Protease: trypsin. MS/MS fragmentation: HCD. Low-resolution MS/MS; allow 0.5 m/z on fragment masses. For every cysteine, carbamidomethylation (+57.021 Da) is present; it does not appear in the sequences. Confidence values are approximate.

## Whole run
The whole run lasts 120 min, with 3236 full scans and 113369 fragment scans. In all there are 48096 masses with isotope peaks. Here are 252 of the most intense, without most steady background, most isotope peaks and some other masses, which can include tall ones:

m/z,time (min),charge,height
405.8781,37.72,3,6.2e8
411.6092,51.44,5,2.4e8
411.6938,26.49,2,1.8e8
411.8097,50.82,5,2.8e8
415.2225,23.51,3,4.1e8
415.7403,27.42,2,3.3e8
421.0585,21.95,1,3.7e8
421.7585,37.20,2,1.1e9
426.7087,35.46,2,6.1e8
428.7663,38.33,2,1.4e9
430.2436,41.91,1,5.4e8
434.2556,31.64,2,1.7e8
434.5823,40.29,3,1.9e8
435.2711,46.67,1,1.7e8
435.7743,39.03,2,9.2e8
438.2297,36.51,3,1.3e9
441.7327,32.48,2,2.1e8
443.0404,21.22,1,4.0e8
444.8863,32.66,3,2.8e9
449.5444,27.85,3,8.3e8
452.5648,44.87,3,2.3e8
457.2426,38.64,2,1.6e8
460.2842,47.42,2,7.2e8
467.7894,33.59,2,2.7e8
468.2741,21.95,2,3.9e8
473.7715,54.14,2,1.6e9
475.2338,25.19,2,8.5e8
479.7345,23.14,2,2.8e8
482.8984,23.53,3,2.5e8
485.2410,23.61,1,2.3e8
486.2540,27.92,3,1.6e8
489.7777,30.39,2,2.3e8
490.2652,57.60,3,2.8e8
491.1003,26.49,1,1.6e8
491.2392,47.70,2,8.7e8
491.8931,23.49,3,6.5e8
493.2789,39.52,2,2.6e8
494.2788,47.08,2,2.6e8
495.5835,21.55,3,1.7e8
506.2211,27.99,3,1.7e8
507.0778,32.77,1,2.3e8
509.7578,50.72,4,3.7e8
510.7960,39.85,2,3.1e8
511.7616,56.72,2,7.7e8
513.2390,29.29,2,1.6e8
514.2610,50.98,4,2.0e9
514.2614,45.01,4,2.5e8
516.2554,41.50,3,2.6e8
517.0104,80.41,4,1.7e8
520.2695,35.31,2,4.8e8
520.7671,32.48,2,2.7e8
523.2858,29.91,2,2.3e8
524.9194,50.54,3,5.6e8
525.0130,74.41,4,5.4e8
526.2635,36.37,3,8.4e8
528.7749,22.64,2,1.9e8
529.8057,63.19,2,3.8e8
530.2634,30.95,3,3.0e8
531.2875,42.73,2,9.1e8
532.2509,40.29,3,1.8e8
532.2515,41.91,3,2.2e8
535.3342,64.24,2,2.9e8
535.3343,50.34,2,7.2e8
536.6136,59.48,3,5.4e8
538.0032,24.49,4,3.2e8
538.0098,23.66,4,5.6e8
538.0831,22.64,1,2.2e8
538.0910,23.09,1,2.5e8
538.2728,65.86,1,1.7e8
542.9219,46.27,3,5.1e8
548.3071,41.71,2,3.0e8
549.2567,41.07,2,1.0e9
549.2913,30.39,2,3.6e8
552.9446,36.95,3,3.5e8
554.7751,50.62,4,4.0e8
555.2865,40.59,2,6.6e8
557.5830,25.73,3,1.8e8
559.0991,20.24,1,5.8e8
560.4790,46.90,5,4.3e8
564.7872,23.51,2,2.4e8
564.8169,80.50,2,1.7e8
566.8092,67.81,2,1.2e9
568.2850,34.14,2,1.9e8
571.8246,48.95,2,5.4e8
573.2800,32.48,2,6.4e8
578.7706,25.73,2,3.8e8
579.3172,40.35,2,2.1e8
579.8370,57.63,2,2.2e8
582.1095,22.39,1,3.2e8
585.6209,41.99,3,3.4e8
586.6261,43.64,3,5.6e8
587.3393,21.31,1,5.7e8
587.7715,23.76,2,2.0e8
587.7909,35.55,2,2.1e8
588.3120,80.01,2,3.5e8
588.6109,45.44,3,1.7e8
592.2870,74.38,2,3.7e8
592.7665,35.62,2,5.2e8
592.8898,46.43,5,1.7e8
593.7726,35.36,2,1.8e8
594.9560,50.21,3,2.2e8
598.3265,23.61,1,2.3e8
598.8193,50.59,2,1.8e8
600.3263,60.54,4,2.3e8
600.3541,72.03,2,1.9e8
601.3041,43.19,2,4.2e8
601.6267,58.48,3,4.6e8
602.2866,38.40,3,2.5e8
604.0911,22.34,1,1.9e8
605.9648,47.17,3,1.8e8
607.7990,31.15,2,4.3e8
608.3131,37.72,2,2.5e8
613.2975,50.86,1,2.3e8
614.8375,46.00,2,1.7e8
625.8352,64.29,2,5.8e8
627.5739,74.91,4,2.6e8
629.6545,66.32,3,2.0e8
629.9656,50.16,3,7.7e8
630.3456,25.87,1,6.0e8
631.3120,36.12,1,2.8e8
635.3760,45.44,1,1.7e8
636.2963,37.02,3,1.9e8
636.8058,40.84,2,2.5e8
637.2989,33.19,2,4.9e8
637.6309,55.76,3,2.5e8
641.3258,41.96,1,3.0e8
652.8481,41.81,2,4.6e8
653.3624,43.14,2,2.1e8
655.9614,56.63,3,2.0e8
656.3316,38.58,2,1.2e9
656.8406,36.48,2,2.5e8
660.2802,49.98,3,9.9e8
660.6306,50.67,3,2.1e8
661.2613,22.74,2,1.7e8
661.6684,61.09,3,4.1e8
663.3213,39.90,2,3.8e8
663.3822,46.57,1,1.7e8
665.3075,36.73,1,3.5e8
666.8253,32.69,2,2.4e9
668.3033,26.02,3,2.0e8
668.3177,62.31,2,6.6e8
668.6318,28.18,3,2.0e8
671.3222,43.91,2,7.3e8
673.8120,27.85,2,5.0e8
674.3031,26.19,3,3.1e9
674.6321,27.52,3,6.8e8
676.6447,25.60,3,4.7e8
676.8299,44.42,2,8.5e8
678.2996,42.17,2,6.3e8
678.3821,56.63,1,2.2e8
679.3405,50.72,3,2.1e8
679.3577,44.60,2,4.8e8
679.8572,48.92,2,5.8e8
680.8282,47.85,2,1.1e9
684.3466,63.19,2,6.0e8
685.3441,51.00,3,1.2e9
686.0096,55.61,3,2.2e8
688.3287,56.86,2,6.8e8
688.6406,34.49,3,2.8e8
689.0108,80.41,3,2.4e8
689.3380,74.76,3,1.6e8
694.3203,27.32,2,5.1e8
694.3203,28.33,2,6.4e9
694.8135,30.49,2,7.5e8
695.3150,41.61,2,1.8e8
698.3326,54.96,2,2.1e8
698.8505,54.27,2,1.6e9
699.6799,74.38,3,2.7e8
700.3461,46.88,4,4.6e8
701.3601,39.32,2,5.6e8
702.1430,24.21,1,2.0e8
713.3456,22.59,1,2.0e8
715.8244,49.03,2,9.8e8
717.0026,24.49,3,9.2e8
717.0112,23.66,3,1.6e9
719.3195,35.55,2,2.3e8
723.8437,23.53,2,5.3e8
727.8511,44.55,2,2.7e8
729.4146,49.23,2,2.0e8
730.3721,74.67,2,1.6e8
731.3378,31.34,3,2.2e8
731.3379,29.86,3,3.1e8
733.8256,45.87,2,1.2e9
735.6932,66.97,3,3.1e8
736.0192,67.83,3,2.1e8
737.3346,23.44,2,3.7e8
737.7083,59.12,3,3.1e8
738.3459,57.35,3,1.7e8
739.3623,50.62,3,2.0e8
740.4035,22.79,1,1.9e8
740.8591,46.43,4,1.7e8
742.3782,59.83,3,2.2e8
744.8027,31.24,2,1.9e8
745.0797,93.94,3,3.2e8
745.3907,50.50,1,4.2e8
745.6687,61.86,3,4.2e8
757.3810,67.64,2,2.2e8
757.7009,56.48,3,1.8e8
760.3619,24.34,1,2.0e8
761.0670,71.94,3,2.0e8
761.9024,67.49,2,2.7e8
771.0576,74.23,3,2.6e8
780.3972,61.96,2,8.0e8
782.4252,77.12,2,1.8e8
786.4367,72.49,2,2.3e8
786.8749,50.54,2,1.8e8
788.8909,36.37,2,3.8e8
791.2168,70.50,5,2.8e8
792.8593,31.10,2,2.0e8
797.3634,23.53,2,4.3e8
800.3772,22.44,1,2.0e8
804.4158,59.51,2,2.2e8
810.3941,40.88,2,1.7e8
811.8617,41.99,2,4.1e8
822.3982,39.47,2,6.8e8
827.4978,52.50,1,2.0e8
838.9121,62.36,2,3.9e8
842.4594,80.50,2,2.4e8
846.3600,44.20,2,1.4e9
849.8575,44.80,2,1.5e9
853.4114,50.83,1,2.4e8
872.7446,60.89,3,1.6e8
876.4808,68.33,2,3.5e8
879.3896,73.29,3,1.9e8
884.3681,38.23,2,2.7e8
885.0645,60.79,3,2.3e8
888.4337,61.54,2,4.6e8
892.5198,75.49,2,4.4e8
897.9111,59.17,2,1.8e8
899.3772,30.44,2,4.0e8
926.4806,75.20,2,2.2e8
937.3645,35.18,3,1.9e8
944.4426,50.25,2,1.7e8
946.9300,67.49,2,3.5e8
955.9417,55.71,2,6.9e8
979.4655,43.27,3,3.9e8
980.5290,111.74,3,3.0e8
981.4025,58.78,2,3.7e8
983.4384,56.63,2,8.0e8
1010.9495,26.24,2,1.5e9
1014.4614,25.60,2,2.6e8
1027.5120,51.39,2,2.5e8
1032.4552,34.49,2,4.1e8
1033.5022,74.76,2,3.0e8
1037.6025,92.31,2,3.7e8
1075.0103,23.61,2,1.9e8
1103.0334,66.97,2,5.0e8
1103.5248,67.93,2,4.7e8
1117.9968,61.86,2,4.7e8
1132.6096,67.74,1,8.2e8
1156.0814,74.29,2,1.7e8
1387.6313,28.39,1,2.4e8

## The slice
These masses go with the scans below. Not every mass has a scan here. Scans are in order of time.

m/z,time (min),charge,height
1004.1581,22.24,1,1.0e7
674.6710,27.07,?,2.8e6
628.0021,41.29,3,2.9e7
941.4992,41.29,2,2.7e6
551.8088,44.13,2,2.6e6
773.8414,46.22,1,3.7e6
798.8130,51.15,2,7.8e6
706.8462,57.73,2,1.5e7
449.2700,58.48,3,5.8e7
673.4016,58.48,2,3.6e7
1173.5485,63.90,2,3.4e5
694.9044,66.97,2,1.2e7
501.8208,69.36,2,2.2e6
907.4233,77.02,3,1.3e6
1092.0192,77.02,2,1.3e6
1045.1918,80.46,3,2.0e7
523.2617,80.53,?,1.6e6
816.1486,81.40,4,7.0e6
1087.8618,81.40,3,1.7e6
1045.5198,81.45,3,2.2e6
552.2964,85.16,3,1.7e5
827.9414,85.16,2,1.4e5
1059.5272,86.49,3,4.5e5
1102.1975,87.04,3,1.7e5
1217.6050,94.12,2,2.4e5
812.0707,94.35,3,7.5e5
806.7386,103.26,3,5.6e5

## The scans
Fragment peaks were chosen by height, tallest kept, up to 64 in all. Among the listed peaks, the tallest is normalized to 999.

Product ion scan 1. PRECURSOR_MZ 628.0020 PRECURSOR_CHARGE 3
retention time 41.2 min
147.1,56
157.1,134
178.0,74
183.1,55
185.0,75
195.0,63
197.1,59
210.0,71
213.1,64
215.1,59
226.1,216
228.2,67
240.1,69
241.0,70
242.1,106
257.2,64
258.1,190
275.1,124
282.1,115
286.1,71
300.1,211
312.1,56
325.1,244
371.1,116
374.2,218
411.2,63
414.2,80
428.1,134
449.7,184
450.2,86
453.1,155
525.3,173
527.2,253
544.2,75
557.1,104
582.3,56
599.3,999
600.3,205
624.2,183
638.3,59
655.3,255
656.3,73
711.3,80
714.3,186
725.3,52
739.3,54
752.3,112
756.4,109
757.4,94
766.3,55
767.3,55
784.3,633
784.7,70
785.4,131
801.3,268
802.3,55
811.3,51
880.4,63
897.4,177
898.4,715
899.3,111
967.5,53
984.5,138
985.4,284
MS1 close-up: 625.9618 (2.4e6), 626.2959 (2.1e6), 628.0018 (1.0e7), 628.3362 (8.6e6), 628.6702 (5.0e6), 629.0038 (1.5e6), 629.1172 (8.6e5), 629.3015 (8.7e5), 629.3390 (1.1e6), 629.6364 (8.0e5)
Fragment assignments:
- y1, 147.1
- y2, 275.1
- y3, 374.2
- y5, 599.3
- y5^2, 300.1
- y6, 714.3
- y7, 801.3
- y8, 898.4
- y8^2, 450.2
- y9, 985.4
- b2, 228.2
- b4, 414.2
- b5, 527.2
- b6, 655.3
- b7, 784.3
- b8, 897.4
- b9, 984.5
- y2-17, 258.1
- y5-17, 582.3
- b2-18, 210.0
- b6-17, 638.3
- b7-18, 766.3
- b7-17, 767.3
- y5 M+1, 600.3
- b6 M+1, 656.3
- y7 M+1, 802.3
- y8 M+1, 899.3
Possible peptides:
1) KVGELQELSPSDPQVQK | 99%

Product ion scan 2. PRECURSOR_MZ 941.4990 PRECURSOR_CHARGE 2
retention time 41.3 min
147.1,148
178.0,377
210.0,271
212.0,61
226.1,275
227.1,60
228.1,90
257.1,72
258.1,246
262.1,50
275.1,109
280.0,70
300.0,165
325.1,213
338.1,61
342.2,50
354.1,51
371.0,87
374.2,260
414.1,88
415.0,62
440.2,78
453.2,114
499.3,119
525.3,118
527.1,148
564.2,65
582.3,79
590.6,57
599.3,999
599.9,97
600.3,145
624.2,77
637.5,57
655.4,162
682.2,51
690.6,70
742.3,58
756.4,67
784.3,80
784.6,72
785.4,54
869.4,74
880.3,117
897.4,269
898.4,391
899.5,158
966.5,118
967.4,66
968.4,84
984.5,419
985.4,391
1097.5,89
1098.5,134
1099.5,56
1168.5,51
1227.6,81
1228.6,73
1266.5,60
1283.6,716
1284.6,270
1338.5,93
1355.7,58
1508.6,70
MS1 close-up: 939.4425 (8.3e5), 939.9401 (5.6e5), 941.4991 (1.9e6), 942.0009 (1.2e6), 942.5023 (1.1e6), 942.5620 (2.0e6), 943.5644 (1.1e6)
Same neutral mass as scan 1, in a different charge state and at about the same time. Shared peaks include that scan's b8, b9, y1, y2, y3, y5, y8 and y9.
Fragment assignments:
- y1, 147.1
- y2, 275.1
- y3, 374.2
- y5, 599.3
- y8, 898.4
- y9, 985.4
- y10, 1098.5
- y11, 1227.6
- y12, 1355.7
- b2, 228.1
- b4, 414.1
- b5, 527.1
- b6, 655.4
- b8, 897.4
- b9, 984.5
- b11, 1168.5
- b12, 1283.6
- b14, 1508.6
- y2-17, 258.1
- y5-17, 582.3
- y9-17, 968.4
- y12-17, 1338.5
- b2-18, 210.0
- b6-18, 637.5
- b9-18, 966.5
- b12-17, 1266.5
- a5, 499.3
- a7, 756.4
- y8 M+1, 899.5
- y10 M+1, 1099.5
- y11 M+1, 1228.6
- b12 M+1, 1284.6
Possible peptides:
1) KVGELQELSPSDPQVQK | 99%

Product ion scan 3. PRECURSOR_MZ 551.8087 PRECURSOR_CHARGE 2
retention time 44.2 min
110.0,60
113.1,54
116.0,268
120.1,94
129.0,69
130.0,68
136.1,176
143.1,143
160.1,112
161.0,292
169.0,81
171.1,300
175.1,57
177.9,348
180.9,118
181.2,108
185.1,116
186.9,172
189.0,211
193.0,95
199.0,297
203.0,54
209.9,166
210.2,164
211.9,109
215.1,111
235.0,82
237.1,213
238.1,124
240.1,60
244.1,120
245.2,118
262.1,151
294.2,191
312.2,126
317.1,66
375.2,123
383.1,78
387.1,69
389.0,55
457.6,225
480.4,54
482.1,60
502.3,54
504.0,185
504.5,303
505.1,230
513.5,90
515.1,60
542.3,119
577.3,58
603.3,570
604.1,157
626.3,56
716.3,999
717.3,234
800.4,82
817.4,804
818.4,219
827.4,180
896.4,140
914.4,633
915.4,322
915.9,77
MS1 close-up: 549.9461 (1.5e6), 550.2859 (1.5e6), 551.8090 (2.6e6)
Fragment assignments:
- y1, 175.1
- y2, 262.1
- y3, 375.2
- y5, 603.3
- y6, 716.3
- y7, 817.4
- y8, 914.4
- b2, 189.0
- b4, 387.1
- y2-18, 244.1
- y7-17, 800.4
- b2-18, 171.1
- b5-18, 482.1
- a2, 161.0
- y6 M+1, 717.3
- y7 M+1, 818.4
- y8 M+1, 915.4
Possible peptides:
1) STPTLVEISR | 99%

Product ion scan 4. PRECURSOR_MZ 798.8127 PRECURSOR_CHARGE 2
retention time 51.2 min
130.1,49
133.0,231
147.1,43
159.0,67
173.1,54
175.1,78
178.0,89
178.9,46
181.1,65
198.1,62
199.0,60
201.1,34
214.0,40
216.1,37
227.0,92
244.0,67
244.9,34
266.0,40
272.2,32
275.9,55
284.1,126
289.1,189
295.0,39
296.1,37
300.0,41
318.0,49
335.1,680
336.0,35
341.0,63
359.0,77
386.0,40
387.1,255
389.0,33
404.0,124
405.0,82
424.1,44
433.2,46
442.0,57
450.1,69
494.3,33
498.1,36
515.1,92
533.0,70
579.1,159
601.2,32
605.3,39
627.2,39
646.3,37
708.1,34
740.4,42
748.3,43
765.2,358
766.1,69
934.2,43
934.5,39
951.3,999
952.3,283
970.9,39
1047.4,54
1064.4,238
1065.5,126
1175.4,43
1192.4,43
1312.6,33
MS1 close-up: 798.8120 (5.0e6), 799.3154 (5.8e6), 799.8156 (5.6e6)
Fragment assignments:
- y1, 175.1
- y2, 335.1
- y3, 450.1
- y4, 579.1
- y5, 765.2
- y6, 951.3
- y7, 1064.4
- y8, 1192.4
- b3, 405.0
- b4, 533.0
- b5, 646.3
- y2-17, 318.0
- y3-17, 433.2
- y5-17, 748.3
- y7-17, 1047.4
- y8-17, 1175.4
- b2-18, 227.0
- b3-18, 387.1
- b4-18, 515.1
- immonium W, 159.0
- y5 M+1, 766.1
- y6 M+1, 952.3
- y7 M+1, 1065.5
Possible peptides:
1) EDCQIWWEDCR | 99%

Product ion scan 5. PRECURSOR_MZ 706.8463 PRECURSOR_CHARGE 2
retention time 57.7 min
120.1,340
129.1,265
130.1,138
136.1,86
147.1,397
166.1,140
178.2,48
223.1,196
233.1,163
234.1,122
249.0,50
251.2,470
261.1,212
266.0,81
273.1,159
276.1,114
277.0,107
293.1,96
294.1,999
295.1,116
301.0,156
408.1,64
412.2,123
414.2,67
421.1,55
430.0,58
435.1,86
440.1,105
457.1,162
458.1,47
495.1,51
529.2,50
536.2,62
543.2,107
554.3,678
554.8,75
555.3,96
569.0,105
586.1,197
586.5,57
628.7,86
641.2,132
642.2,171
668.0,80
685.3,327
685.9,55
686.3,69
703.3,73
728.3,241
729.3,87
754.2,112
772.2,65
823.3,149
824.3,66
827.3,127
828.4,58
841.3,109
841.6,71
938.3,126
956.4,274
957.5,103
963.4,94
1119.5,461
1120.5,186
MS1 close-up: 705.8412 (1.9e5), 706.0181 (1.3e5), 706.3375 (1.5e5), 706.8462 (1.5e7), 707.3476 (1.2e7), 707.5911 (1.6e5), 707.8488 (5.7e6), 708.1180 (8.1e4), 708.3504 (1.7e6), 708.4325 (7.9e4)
Fragment assignments:
- y1, 147.1
- y4, 554.3
- y5, 641.2
- y6, 728.3
- y7, 827.3
- y7^2, 414.2
- y9, 1119.5
- y10^2, 628.7
- b4, 586.1
- b5, 685.3
- b6, 772.2
- y4-18, 536.2
- b6-18, 754.2
- b7-18, 841.3
- b8-18, 938.3
- a2, 266.0
- a1 or y1-18, 129.1
- b2-18 or y2-18, 276.1
- y2 or b2, 294.1
- b3 or y3, 457.1
- y8 or b8, 956.4
- immonium F, 120.1
- immonium Y, 136.1
- y6 M+1, 729.3
- y7 M+1, 828.4
- y9 M+1, 1120.5
Possible peptides:
1) (+43.01)-LHYEVSSPYFK | 50%
2) another sequence or form | 50%

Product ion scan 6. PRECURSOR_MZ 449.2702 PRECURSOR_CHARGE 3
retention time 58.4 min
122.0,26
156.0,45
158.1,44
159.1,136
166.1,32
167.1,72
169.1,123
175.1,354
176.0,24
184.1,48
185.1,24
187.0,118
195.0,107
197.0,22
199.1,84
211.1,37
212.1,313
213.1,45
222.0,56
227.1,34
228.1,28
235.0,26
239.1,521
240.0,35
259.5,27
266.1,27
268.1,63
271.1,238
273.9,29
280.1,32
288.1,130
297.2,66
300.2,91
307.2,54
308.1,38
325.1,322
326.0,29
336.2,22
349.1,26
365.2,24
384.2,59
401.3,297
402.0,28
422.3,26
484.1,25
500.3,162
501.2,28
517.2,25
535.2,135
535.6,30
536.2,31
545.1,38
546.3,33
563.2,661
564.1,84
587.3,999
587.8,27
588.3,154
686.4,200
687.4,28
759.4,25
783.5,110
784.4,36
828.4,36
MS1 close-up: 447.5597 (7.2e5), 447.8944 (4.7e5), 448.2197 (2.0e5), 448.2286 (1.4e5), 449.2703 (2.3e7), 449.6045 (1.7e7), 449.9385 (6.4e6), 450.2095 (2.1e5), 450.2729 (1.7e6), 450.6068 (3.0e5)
Fragment assignments:
- y1, 175.1
- y2, 288.1
- y3, 401.3
- y4, 500.3
- y5, 587.3
- y6, 686.4
- y7, 783.5
- b2, 239.1
- b3, 336.2
- b5, 563.2
- b7, 759.4
- y1-17, 158.1
- y2-17, 271.1
- b8-18, 828.4
- a2, 211.1
- a5, 535.2
- y4 M+1, 501.2
- b5 M+1, 564.1
- y6 M+1, 687.4
- y7 M+1, 784.4
Possible peptides:
1) THPNLPVSVILR | 99%

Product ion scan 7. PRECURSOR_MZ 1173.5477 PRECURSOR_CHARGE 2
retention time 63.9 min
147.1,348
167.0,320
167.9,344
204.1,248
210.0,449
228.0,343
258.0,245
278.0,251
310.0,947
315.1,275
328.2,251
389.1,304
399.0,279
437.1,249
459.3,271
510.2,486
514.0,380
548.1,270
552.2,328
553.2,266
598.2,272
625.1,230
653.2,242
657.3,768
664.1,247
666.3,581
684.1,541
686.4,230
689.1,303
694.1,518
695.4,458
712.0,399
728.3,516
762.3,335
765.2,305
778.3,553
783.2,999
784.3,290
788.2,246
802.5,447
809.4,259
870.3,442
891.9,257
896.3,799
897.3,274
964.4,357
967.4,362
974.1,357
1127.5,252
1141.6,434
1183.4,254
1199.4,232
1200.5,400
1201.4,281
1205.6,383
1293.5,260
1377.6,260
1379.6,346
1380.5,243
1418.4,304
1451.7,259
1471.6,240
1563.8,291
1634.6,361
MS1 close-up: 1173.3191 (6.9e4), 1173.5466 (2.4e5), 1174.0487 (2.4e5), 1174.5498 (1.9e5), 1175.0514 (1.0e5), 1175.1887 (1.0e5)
Fragment assignments:
- y1, 147.1
- y2, 310.0
- y4, 510.2
- y5, 657.3
- y6, 728.3
- y10, 1205.6
- y12, 1379.6
- y14, 1563.8
- y15, 1634.6
- b8, 783.2
- b9, 896.3
- b10, 967.4
- b12, 1141.6
- b15, 1471.6
- b3-18, 228.0
- b7-18, 694.1
- b8-18, 765.2
- b8 M+1, 784.3
- b9 M+1, 897.3
- y12 M+1, 1380.5
Possible peptides:
1) GTSVDDHALASSNTDFAFSLYK | 99%

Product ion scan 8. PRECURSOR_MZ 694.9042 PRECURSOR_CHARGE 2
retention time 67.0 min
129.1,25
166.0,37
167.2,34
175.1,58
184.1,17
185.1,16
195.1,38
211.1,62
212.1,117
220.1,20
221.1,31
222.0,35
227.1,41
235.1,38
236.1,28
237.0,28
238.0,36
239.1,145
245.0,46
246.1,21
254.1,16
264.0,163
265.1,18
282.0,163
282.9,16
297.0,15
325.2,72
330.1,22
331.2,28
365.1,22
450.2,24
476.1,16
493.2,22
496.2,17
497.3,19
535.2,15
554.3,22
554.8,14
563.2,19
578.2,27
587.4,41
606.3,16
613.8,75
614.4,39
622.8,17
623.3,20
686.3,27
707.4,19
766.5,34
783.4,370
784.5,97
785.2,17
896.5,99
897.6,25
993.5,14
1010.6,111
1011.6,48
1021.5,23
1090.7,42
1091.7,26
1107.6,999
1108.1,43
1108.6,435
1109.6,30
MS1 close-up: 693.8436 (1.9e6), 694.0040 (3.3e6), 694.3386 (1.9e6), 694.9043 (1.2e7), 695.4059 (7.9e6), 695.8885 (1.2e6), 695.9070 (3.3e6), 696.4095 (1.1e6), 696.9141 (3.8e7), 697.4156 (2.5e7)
Relative to scan 6, this peptide measures about 43.01 Da heavier. Recurring here: that scan's y1, y5 and y7. Moved by the same mass: scan 6's b2 to 282.0.
Fragment assignments:
- y1, 175.1
- y5, 587.4
- y7, 783.4
- y8, 896.5
- y9, 1010.6
- y10, 1107.6
- y10^2, 554.3
- b2, 282.0
- b4, 493.2
- y7-17, 766.5
- y10-17, 1090.7
- b2-18, 264.0
- b4-17, 476.1
- a2, 254.1
- a5, 578.2
- y7 M+1, 784.5
- y8 M+1, 897.6
- y9 M+1, 1011.6
- y10-17 M+1, 1091.7
Possible peptides:
1) (+43.01)-THPNLPVSVILR | 85%
2) another sequence or form | 15%

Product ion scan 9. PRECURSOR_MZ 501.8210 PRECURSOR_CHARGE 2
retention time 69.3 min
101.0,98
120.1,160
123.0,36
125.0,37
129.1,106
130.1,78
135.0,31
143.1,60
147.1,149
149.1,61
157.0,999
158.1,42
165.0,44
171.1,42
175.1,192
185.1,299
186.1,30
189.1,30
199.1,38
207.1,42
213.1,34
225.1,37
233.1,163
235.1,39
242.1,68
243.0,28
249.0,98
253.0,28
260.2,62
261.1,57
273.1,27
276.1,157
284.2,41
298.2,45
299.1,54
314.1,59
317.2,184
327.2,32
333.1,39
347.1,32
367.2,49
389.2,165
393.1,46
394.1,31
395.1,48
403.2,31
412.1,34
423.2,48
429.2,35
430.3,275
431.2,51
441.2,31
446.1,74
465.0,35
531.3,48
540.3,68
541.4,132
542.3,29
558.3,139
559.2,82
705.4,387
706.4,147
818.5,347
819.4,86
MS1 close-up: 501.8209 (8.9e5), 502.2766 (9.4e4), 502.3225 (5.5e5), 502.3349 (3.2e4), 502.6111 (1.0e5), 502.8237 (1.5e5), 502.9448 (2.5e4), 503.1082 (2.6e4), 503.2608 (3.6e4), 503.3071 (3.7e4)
Fragment assignments:
- y1, 147.1
- y2, 260.2
- y3, 317.2
- y4, 430.3
- y5, 558.3
- y6, 705.4
- y7, 818.5
- b2, 185.1
- b3, 298.2
- y1-18, 129.1
- y2-18, 242.1
- y5-18, 540.3
- y5-17, 541.4
- a2, 157.0
- immonium F, 120.1
- y4 M+1, 431.2
- y5-17 M+1, 542.3
- y6 M+1, 706.4
- y7 M+1, 819.4
Possible peptides:
1) AILFQLGIK | 99%

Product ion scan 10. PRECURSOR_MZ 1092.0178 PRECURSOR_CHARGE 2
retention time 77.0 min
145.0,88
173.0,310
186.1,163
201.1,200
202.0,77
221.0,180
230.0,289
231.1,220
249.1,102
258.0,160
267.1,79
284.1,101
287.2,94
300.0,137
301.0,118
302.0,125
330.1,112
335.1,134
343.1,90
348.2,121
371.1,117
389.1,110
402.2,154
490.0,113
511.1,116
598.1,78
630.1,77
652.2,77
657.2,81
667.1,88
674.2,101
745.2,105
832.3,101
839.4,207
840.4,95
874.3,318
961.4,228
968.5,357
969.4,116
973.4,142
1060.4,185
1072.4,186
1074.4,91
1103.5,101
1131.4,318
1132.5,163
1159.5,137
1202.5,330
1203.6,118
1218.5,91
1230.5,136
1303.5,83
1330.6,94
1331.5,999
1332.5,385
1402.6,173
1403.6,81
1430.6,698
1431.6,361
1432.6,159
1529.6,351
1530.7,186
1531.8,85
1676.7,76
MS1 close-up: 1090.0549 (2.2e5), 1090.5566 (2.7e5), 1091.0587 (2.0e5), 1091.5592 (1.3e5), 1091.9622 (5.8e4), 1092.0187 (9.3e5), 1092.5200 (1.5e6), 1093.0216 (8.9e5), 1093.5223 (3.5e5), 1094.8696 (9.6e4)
Fragment assignments:
- y2, 221.0
- y3, 335.1
- b2, 201.1
- b3, 258.0
- b4, 371.1
- b8, 839.4
- b9, 968.5
- b10, 1131.4
- b11, 1202.5
- b12, 1331.5
- b13, 1430.6
- b14, 1529.6
- b15, 1676.7
- y4-17, 389.1
- a2, 173.0
- a3, 230.0
- a4, 343.1
- a7, 674.2
- a10, 1103.5
- a12, 1303.5
- a13, 1402.6
- b8 M+1, 840.4
- b9 M+1, 969.4
- b10 M+1, 1132.5
- b11 M+1, 1203.6
- b12 M+1, 1332.5
- b13 M+1, 1431.6
- b14 M+1, 1530.7
Possible peptides:
1) SLGISPFHEYAEVVFTANDS | 99%

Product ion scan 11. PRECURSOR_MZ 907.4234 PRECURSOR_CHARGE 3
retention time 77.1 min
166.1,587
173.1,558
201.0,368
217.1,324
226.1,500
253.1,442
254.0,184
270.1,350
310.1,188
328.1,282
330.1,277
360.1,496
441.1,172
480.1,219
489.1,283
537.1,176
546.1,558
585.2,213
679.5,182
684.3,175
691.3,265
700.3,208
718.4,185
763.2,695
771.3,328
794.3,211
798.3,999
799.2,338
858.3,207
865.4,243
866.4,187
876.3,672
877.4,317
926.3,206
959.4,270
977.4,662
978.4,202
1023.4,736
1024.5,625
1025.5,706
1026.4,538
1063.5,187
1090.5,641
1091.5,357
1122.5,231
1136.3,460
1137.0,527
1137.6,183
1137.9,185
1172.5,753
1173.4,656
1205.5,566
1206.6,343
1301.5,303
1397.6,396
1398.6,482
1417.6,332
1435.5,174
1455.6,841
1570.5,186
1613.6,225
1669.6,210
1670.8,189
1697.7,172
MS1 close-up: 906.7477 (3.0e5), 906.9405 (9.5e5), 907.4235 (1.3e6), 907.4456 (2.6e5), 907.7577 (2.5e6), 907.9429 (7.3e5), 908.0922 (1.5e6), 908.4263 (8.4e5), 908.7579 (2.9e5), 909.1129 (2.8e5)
Fragment assignments:
- y1, 166.1
- y2, 253.1
- y7, 798.3
- y8, 926.3
- y9, 1023.4
- y10, 1122.5
- b6, 763.2
- b7, 876.3
- b8, 977.4
- b8^2, 489.1
- b9, 1090.5
- b10, 1205.5
- b12, 1435.5
- b12^2, 718.4
- b14, 1697.7
- b7-18, 858.3
- b8-18, 959.4
- b12-18, 1417.6
- a2, 226.1
- y7 M+1, 799.2
- b7 M+1, 877.4
- b8 M+1, 978.4
- b9 M+1, 1091.5
- b10 M+1, 1206.6
Possible peptides:
1) RPCFSDLTLDETYVPKPFDGESF | 99%

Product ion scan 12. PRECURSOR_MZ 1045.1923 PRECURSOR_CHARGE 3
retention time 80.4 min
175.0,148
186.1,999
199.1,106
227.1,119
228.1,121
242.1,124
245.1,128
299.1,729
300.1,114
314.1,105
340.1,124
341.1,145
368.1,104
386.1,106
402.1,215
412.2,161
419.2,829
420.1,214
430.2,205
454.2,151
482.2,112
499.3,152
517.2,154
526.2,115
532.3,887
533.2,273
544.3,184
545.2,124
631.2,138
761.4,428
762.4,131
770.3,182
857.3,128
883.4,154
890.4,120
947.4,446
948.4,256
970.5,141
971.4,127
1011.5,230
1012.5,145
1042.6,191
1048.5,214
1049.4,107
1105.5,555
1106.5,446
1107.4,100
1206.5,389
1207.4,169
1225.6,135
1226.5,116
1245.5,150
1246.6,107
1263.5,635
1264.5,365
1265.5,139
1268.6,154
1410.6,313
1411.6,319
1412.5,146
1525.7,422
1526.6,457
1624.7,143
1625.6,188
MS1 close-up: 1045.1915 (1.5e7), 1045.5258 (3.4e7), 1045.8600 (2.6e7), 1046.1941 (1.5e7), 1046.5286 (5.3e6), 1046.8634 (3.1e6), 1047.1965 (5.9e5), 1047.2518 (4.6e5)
Fragment assignments:
- y1, 175.0
- y3, 419.2
- y4, 532.3
- y7, 761.4
- y8, 890.4
- y9, 947.4
- y10, 1048.5
- y11, 1105.5
- y12, 1206.5
- y13, 1263.5
- y14, 1410.6
- y15, 1525.7
- y16, 1624.7
- b2, 186.1
- b3, 299.1
- b4, 412.2
- b5, 499.3
- b10, 1042.6
- b12, 1268.6
- y3-17, 402.1
- y13-18, 1245.5
- b5-17, 482.2
- y3 M+1, 420.1
- y4 M+1, 533.2
- y7 M+1, 762.4
- y9 M+1, 948.4
- y10 M+1, 1049.4
- y11 M+1, 1106.5
- y12 M+1, 1207.4
- y13-18 M+1, 1246.6
- y13 M+1, 1264.5
- y14 M+1, 1411.6
- y15 M+1, 1526.6
Possible peptides:
1) ANLLSPFGKNPELQVDFGTGTGEGGDIPFR | 99%

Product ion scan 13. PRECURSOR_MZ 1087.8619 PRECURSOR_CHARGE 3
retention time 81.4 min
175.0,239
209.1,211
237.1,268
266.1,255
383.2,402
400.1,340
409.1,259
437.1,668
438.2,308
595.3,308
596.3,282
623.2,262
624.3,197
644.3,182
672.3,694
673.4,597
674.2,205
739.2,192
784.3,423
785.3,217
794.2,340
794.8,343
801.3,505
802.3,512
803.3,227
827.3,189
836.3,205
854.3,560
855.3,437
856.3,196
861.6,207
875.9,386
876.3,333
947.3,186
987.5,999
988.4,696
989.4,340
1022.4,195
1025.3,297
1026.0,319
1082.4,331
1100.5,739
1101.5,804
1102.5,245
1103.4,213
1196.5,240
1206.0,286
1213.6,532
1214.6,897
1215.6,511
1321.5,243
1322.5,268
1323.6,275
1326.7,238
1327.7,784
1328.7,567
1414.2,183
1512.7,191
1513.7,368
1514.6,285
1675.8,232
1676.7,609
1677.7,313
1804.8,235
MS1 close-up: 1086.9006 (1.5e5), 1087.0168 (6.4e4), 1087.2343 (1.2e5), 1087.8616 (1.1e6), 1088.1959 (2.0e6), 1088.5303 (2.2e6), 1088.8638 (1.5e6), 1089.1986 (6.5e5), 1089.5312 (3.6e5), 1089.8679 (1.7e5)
Fragment assignments:
- y1, 175.0
- y3, 400.1
- y7, 672.3
- y8, 801.3
- y9, 987.5
- y10, 1100.5
- y11, 1213.6
- y12, 1326.7
- y13, 1512.7
- y14, 1675.8
- y22^3, 827.3
- b4, 437.1
- b5, 623.2
- b7, 854.3
- b12, 1321.5
- b14^2, 794.2
- b15^2, 875.9
- b17^2, 1025.3
- y8-17, 784.3
- b7-18, 836.3
- a4, 409.1
- a5, 595.3
- y3-17 or b6-18^2, 383.2
- y8-17 M+1, 785.3
- y9 M+1, 988.4
Possible peptides:
1) AEVHWCAPSSPVHQYWLLLWEGSGAPQR | 99%

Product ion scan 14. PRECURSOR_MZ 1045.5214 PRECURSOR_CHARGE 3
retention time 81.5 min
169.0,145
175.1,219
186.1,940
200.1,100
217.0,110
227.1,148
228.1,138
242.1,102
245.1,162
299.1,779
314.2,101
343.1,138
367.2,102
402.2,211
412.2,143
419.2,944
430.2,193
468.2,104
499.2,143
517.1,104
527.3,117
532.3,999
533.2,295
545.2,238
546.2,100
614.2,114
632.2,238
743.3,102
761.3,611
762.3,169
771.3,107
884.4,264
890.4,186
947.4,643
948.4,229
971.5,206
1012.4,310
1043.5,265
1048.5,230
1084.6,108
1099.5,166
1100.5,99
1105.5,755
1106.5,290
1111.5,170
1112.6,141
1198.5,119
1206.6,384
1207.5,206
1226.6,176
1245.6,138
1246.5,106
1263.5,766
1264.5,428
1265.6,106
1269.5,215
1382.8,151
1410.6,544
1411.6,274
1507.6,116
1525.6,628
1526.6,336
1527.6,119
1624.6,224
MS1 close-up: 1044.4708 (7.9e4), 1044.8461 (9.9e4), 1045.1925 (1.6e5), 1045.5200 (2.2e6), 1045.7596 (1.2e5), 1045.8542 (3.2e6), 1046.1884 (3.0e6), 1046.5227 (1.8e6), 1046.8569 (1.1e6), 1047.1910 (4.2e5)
Relative to scan 12, this peptide measures about 0.99 Da heavier. Shared peaks include scan 12's y9, y10, y11, y12, y13, y14, y15 and y16.
Fragment assignments:
- y1, 175.1
- y3, 419.2
- y4, 532.3
- y7, 761.3
- y8, 890.4
- y9, 947.4
- y10, 1048.5
- y11, 1105.5
- y12, 1206.6
- y13, 1263.5
- y13^2, 632.2
- y14, 1410.6
- y15, 1525.6
- y16, 1624.6
- b2, 186.1
- b3, 299.1
- b4, 412.2
- b5, 499.2
- b7, 743.3
- b10, 1043.5
- b12, 1269.5
- b13, 1382.8
- y3-17, 402.2
- y13-18, 1245.6
- y15-18, 1507.6
- b2-17, 169.0
- y4 M+1, 533.2
- y7 M+1, 762.3
- y9 M+1, 948.4
- y11 M+1, 1106.5
- y12 M+1, 1207.5
- y13-18 M+1, 1246.5
- y13 M+1, 1264.5
- y14 M+1, 1411.6
- y15 M+1, 1526.6
Possible peptides:
1) ANLLSPFGKN(+0.98)PELQVDFGTGTGEGGDIPFR | 90%

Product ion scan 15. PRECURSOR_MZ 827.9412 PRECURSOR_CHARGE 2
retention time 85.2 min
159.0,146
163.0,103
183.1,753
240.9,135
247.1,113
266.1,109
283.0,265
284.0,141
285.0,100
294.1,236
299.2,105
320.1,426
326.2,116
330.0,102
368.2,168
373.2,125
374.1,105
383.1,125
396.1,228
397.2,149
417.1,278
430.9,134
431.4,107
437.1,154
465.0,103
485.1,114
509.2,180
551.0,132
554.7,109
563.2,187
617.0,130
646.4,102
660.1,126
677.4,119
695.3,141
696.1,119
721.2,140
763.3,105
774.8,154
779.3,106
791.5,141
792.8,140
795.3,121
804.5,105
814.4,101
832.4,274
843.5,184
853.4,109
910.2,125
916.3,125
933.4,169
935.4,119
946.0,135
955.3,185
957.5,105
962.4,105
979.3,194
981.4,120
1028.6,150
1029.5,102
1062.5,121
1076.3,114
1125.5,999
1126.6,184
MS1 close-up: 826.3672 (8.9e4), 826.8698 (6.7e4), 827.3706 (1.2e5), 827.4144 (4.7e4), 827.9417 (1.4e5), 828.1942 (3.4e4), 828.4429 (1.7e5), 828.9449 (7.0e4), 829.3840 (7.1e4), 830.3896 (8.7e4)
Fragment assignments:
- y2, 294.1
- y6, 843.5
- y7, 957.5
- y8, 1028.6
- y9, 1125.5
- b3, 320.1
- b4, 417.1
- b8-17, 795.3
- immonium W, 159.0
- y8 M+1, 1029.5
- y9 M+1, 1126.6
Possible peptides:
1) DGFPIPANIIWHFK | 99%

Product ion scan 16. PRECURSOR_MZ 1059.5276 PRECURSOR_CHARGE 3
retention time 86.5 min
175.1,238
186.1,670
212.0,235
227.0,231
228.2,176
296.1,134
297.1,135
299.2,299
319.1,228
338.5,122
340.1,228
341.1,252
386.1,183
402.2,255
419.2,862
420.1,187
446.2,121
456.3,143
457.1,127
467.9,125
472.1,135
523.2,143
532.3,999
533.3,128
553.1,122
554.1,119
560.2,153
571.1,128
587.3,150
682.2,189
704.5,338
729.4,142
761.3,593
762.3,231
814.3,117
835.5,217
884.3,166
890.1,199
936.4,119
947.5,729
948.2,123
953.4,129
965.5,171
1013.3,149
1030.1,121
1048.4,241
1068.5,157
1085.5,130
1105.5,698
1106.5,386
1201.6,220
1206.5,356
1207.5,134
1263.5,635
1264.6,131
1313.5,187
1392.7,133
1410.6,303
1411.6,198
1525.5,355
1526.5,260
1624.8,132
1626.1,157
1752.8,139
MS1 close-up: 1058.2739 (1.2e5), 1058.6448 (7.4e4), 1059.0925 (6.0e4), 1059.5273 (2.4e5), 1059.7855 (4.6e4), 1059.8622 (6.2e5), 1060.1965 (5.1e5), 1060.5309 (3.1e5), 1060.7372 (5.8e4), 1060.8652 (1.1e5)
Fragment assignments: nothing assigned
Possible peptides: no reliable match

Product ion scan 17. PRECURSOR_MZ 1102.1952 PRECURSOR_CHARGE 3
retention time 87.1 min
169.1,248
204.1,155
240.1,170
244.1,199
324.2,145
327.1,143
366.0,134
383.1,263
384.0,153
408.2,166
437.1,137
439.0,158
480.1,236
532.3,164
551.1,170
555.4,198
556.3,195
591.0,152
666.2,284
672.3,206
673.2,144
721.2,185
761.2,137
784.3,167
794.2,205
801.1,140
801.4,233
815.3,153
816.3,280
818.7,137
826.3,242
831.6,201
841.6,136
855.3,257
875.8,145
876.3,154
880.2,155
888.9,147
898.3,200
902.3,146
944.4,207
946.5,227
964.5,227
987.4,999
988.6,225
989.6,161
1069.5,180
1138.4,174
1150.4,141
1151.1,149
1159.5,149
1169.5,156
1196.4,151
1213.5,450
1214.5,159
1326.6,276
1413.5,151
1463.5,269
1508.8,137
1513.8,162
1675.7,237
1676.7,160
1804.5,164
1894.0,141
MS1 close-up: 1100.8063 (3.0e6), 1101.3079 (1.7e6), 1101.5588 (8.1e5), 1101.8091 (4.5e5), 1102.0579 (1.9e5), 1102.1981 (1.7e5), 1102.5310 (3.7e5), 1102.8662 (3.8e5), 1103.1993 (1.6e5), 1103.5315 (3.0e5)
Fragment assignments:
- y7, 672.3
- y8, 801.4
- y9, 987.4
- y11, 1213.5
- y12, 1326.6
- y14, 1675.7
- y15^2, 902.3
- y18^2, 1069.5
- y24^2, 1413.5
- b2, 244.1
- b4, 480.1
- b5, 666.2
- b6, 826.3
- b14^2, 815.3
- b19^2, 1159.5
- y3-17, 383.1
- y8-17, 784.3
- b10-18, 1150.4
- y9 M+1, 988.6
- y11 M+1, 1214.5
- y14 M+1, 1676.7
Possible peptides:
1) (+43.01)-AEVHWCAPSSPVHQYWLLLWEGSGAPQR | 35%
2) another sequence or form | 65%

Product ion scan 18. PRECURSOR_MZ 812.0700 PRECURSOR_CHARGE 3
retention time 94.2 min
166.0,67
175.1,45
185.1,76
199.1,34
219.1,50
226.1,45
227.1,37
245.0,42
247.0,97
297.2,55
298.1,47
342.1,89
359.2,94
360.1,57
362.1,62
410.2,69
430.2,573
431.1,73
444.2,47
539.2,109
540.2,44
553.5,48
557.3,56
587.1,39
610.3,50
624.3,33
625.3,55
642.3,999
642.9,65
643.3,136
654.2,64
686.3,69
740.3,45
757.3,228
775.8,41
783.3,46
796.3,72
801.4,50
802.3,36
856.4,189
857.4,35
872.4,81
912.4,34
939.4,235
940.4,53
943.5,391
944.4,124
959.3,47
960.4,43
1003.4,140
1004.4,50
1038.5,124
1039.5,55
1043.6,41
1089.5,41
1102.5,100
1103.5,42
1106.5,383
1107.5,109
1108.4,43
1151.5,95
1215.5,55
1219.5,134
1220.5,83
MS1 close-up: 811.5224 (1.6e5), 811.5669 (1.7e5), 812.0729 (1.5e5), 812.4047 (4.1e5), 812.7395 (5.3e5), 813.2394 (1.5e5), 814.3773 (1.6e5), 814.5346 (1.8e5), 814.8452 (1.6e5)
Fragment assignments:
- y1, 175.1
- y3, 359.2
- y4, 430.2
- y6, 642.3
- y7, 757.3
- y8, 856.4
- y9, 1003.4
- y10, 1102.5
- y11, 1215.5
- y17^2, 939.4
- b4, 444.2
- b5, 557.3
- b6, 686.3
- b7, 801.4
- b8, 872.4
- b9, 943.5
- b10, 1106.5
- b11, 1219.5
- b11^2, 610.3
- b19^2, 1038.5
- y3-17, 342.1
- y6-18, 624.3
- y6-17, 625.3
- y7-17, 740.3
- b5-18, 539.2
- b7-18, 783.3
- b10-17, 1089.5
- y4 M+1, 431.1
- y8 M+1, 857.4
- b9 M+1, 944.4
- y9 M+1, 1004.4
- y10 M+1, 1103.5
- b10 M+1, 1107.5
- b11 M+1, 1220.5
Possible peptides:
1) FPQALEDAAYILVM(+15.99)VDPDAPSR | 99%

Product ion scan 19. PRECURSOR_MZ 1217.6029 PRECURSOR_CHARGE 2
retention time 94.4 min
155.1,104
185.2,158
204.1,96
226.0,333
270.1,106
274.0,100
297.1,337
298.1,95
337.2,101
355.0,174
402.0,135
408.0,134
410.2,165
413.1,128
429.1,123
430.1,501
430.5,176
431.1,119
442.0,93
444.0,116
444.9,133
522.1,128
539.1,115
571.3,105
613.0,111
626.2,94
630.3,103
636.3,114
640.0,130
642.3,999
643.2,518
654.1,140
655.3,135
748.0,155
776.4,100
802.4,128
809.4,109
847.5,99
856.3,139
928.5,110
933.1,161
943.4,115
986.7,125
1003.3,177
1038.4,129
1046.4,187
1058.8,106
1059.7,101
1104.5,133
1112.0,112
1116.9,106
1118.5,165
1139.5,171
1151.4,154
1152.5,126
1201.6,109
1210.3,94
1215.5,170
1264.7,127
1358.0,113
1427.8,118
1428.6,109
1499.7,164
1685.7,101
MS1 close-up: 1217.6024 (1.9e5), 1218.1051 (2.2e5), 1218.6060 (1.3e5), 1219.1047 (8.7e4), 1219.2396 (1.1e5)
Same neutral mass as scan 18, in a different charge state and at about the same time. The peaks in common include that scan's b4, b9, y4, y6, y8, y9 and y11.
Fragment assignments:
- y4, 430.1
- y6, 642.3
- y8, 856.3
- y9, 1003.3
- y11, 1215.5
- b4, 444.0
- b9, 943.4
- y4-17, 413.1
- b11-18, 1201.6
- y6 M+1, 643.2
Possible peptides:
1) FPQALEDAAYILVM(+15.99)VDPDAPSR | 90%

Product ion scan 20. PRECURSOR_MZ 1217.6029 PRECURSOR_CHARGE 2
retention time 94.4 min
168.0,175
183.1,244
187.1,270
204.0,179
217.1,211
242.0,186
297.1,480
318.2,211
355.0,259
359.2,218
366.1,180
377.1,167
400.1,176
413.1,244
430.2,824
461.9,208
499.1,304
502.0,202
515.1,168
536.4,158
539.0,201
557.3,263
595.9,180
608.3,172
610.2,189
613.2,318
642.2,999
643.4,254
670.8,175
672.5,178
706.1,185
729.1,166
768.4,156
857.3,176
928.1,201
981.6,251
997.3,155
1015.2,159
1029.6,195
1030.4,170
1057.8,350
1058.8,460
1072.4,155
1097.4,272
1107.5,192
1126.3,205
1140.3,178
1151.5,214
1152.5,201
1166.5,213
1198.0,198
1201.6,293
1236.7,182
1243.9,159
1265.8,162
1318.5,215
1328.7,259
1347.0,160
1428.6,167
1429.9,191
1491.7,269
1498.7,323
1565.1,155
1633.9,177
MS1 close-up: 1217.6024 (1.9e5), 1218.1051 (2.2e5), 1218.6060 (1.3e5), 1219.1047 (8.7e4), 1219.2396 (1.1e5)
The same neutral mass as scan 18, at another charge and at about the same time. Shared peaks include scan 18's b5, y3, y4 and y6.
Fragment assignments:
- y3, 359.2
- y4, 430.2
- y6, 642.2
- y11^2, 608.3
- y12, 1328.7
- y13, 1491.7
- y15, 1633.9
- b5, 557.3
- b11-18, 1201.6
- a2, 217.1
- y6 M+1, 643.4
Possible peptides:
1) FPQALEDAAYILVM(+15.99)VDPDAPSR | 90%

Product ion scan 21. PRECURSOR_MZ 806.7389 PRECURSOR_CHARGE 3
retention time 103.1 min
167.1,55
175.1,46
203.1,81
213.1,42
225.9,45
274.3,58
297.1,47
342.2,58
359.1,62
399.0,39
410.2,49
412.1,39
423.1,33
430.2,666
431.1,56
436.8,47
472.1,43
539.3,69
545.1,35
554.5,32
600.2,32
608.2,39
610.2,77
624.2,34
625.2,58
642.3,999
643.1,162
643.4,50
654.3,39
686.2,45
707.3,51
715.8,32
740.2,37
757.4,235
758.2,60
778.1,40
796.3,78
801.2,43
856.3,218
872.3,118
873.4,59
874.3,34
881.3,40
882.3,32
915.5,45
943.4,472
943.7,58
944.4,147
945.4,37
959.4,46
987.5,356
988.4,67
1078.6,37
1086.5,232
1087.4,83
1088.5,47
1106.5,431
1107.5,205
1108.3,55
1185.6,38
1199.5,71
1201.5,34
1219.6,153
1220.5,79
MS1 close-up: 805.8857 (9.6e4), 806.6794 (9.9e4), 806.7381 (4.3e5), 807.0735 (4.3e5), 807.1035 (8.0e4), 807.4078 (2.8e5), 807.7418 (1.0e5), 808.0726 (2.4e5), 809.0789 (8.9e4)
Compared with scan 18, the neutral mass is about 15.99 Da lighter. Recurring here: that scan's b11, b11^2, y1, y3, y4, y6, y7 and y8. Shifted by that mass: that scan's y9 to 987.5, y10 to 1086.5, y11 to 1199.5.
Fragment assignments:
- y1, 175.1
- y3, 359.1
- y4, 430.2
- y6, 642.3
- y7, 757.4
- y8, 856.3
- y9, 987.5
- y10, 1086.5
- y11, 1199.5
- y11^2, 600.2
- b6, 686.2
- b8, 872.3
- b9, 943.4
- b10, 1106.5
- b11, 1219.6
- b11^2, 610.2
- y3-17, 342.2
- y6-17, 625.2
- b5-18, 539.3
- b13-18^2, 707.3
- y4 M+1, 431.1
- y6 M+1, 643.1
- y7 M+1, 758.2
- b8 M+1, 873.4
- y9 M+1, 988.4
- y10 M+1, 1087.4
- b10 M+1, 1107.5
- b11 M+1, 1220.5
Possible peptides:
1) FPQALEDAAYILVMVDPDAPSR | 99%

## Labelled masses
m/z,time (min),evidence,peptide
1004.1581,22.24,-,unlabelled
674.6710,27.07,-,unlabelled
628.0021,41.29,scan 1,KVGELQELSPSDPQVQK
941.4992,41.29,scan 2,KVGELQELSPSDPQVQK
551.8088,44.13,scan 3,STPTLVEISR
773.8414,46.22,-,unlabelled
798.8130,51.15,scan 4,EDCQIWWEDCR
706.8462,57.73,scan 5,(+43.01)-LHYEVSSPYFK (uncertain)
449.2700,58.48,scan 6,THPNLPVSVILR
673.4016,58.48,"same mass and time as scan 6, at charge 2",THPNLPVSVILR
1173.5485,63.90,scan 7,GTSVDDHALASSNTDFAFSLYK
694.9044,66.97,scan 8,(+43.01)-THPNLPVSVILR
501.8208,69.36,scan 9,AILFQLGIK
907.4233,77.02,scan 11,RPCFSDLTLDETYVPKPFDGESF
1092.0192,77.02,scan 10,SLGISPFHEYAEVVFTANDS
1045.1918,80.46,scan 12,ANLLSPFGKNPELQVDFGTGTGEGGDIPFR
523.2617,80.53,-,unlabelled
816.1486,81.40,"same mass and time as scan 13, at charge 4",AEVHWCAPSSPVHQYWLLLWEGSGAPQR
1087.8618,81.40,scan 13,AEVHWCAPSSPVHQYWLLLWEGSGAPQR
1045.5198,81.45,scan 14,ANLLSPFGKN(+0.98)PELQVDFGTGTGEGGDIPFR
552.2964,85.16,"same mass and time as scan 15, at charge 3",DGFPIPANIIWHFK
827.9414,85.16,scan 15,DGFPIPANIIWHFK
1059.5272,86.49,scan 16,unlabelled
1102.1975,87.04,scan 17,(+43.01)-AEVHWCAPSSPVHQYWLLLWEGSGAPQR (only a guess)
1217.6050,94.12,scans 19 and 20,FPQALEDAAYILVM(+15.99)VDPDAPSR
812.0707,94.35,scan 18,FPQALEDAAYILVM(+15.99)VDPDAPSR
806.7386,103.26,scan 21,FPQALEDAAYILVMVDPDAPSR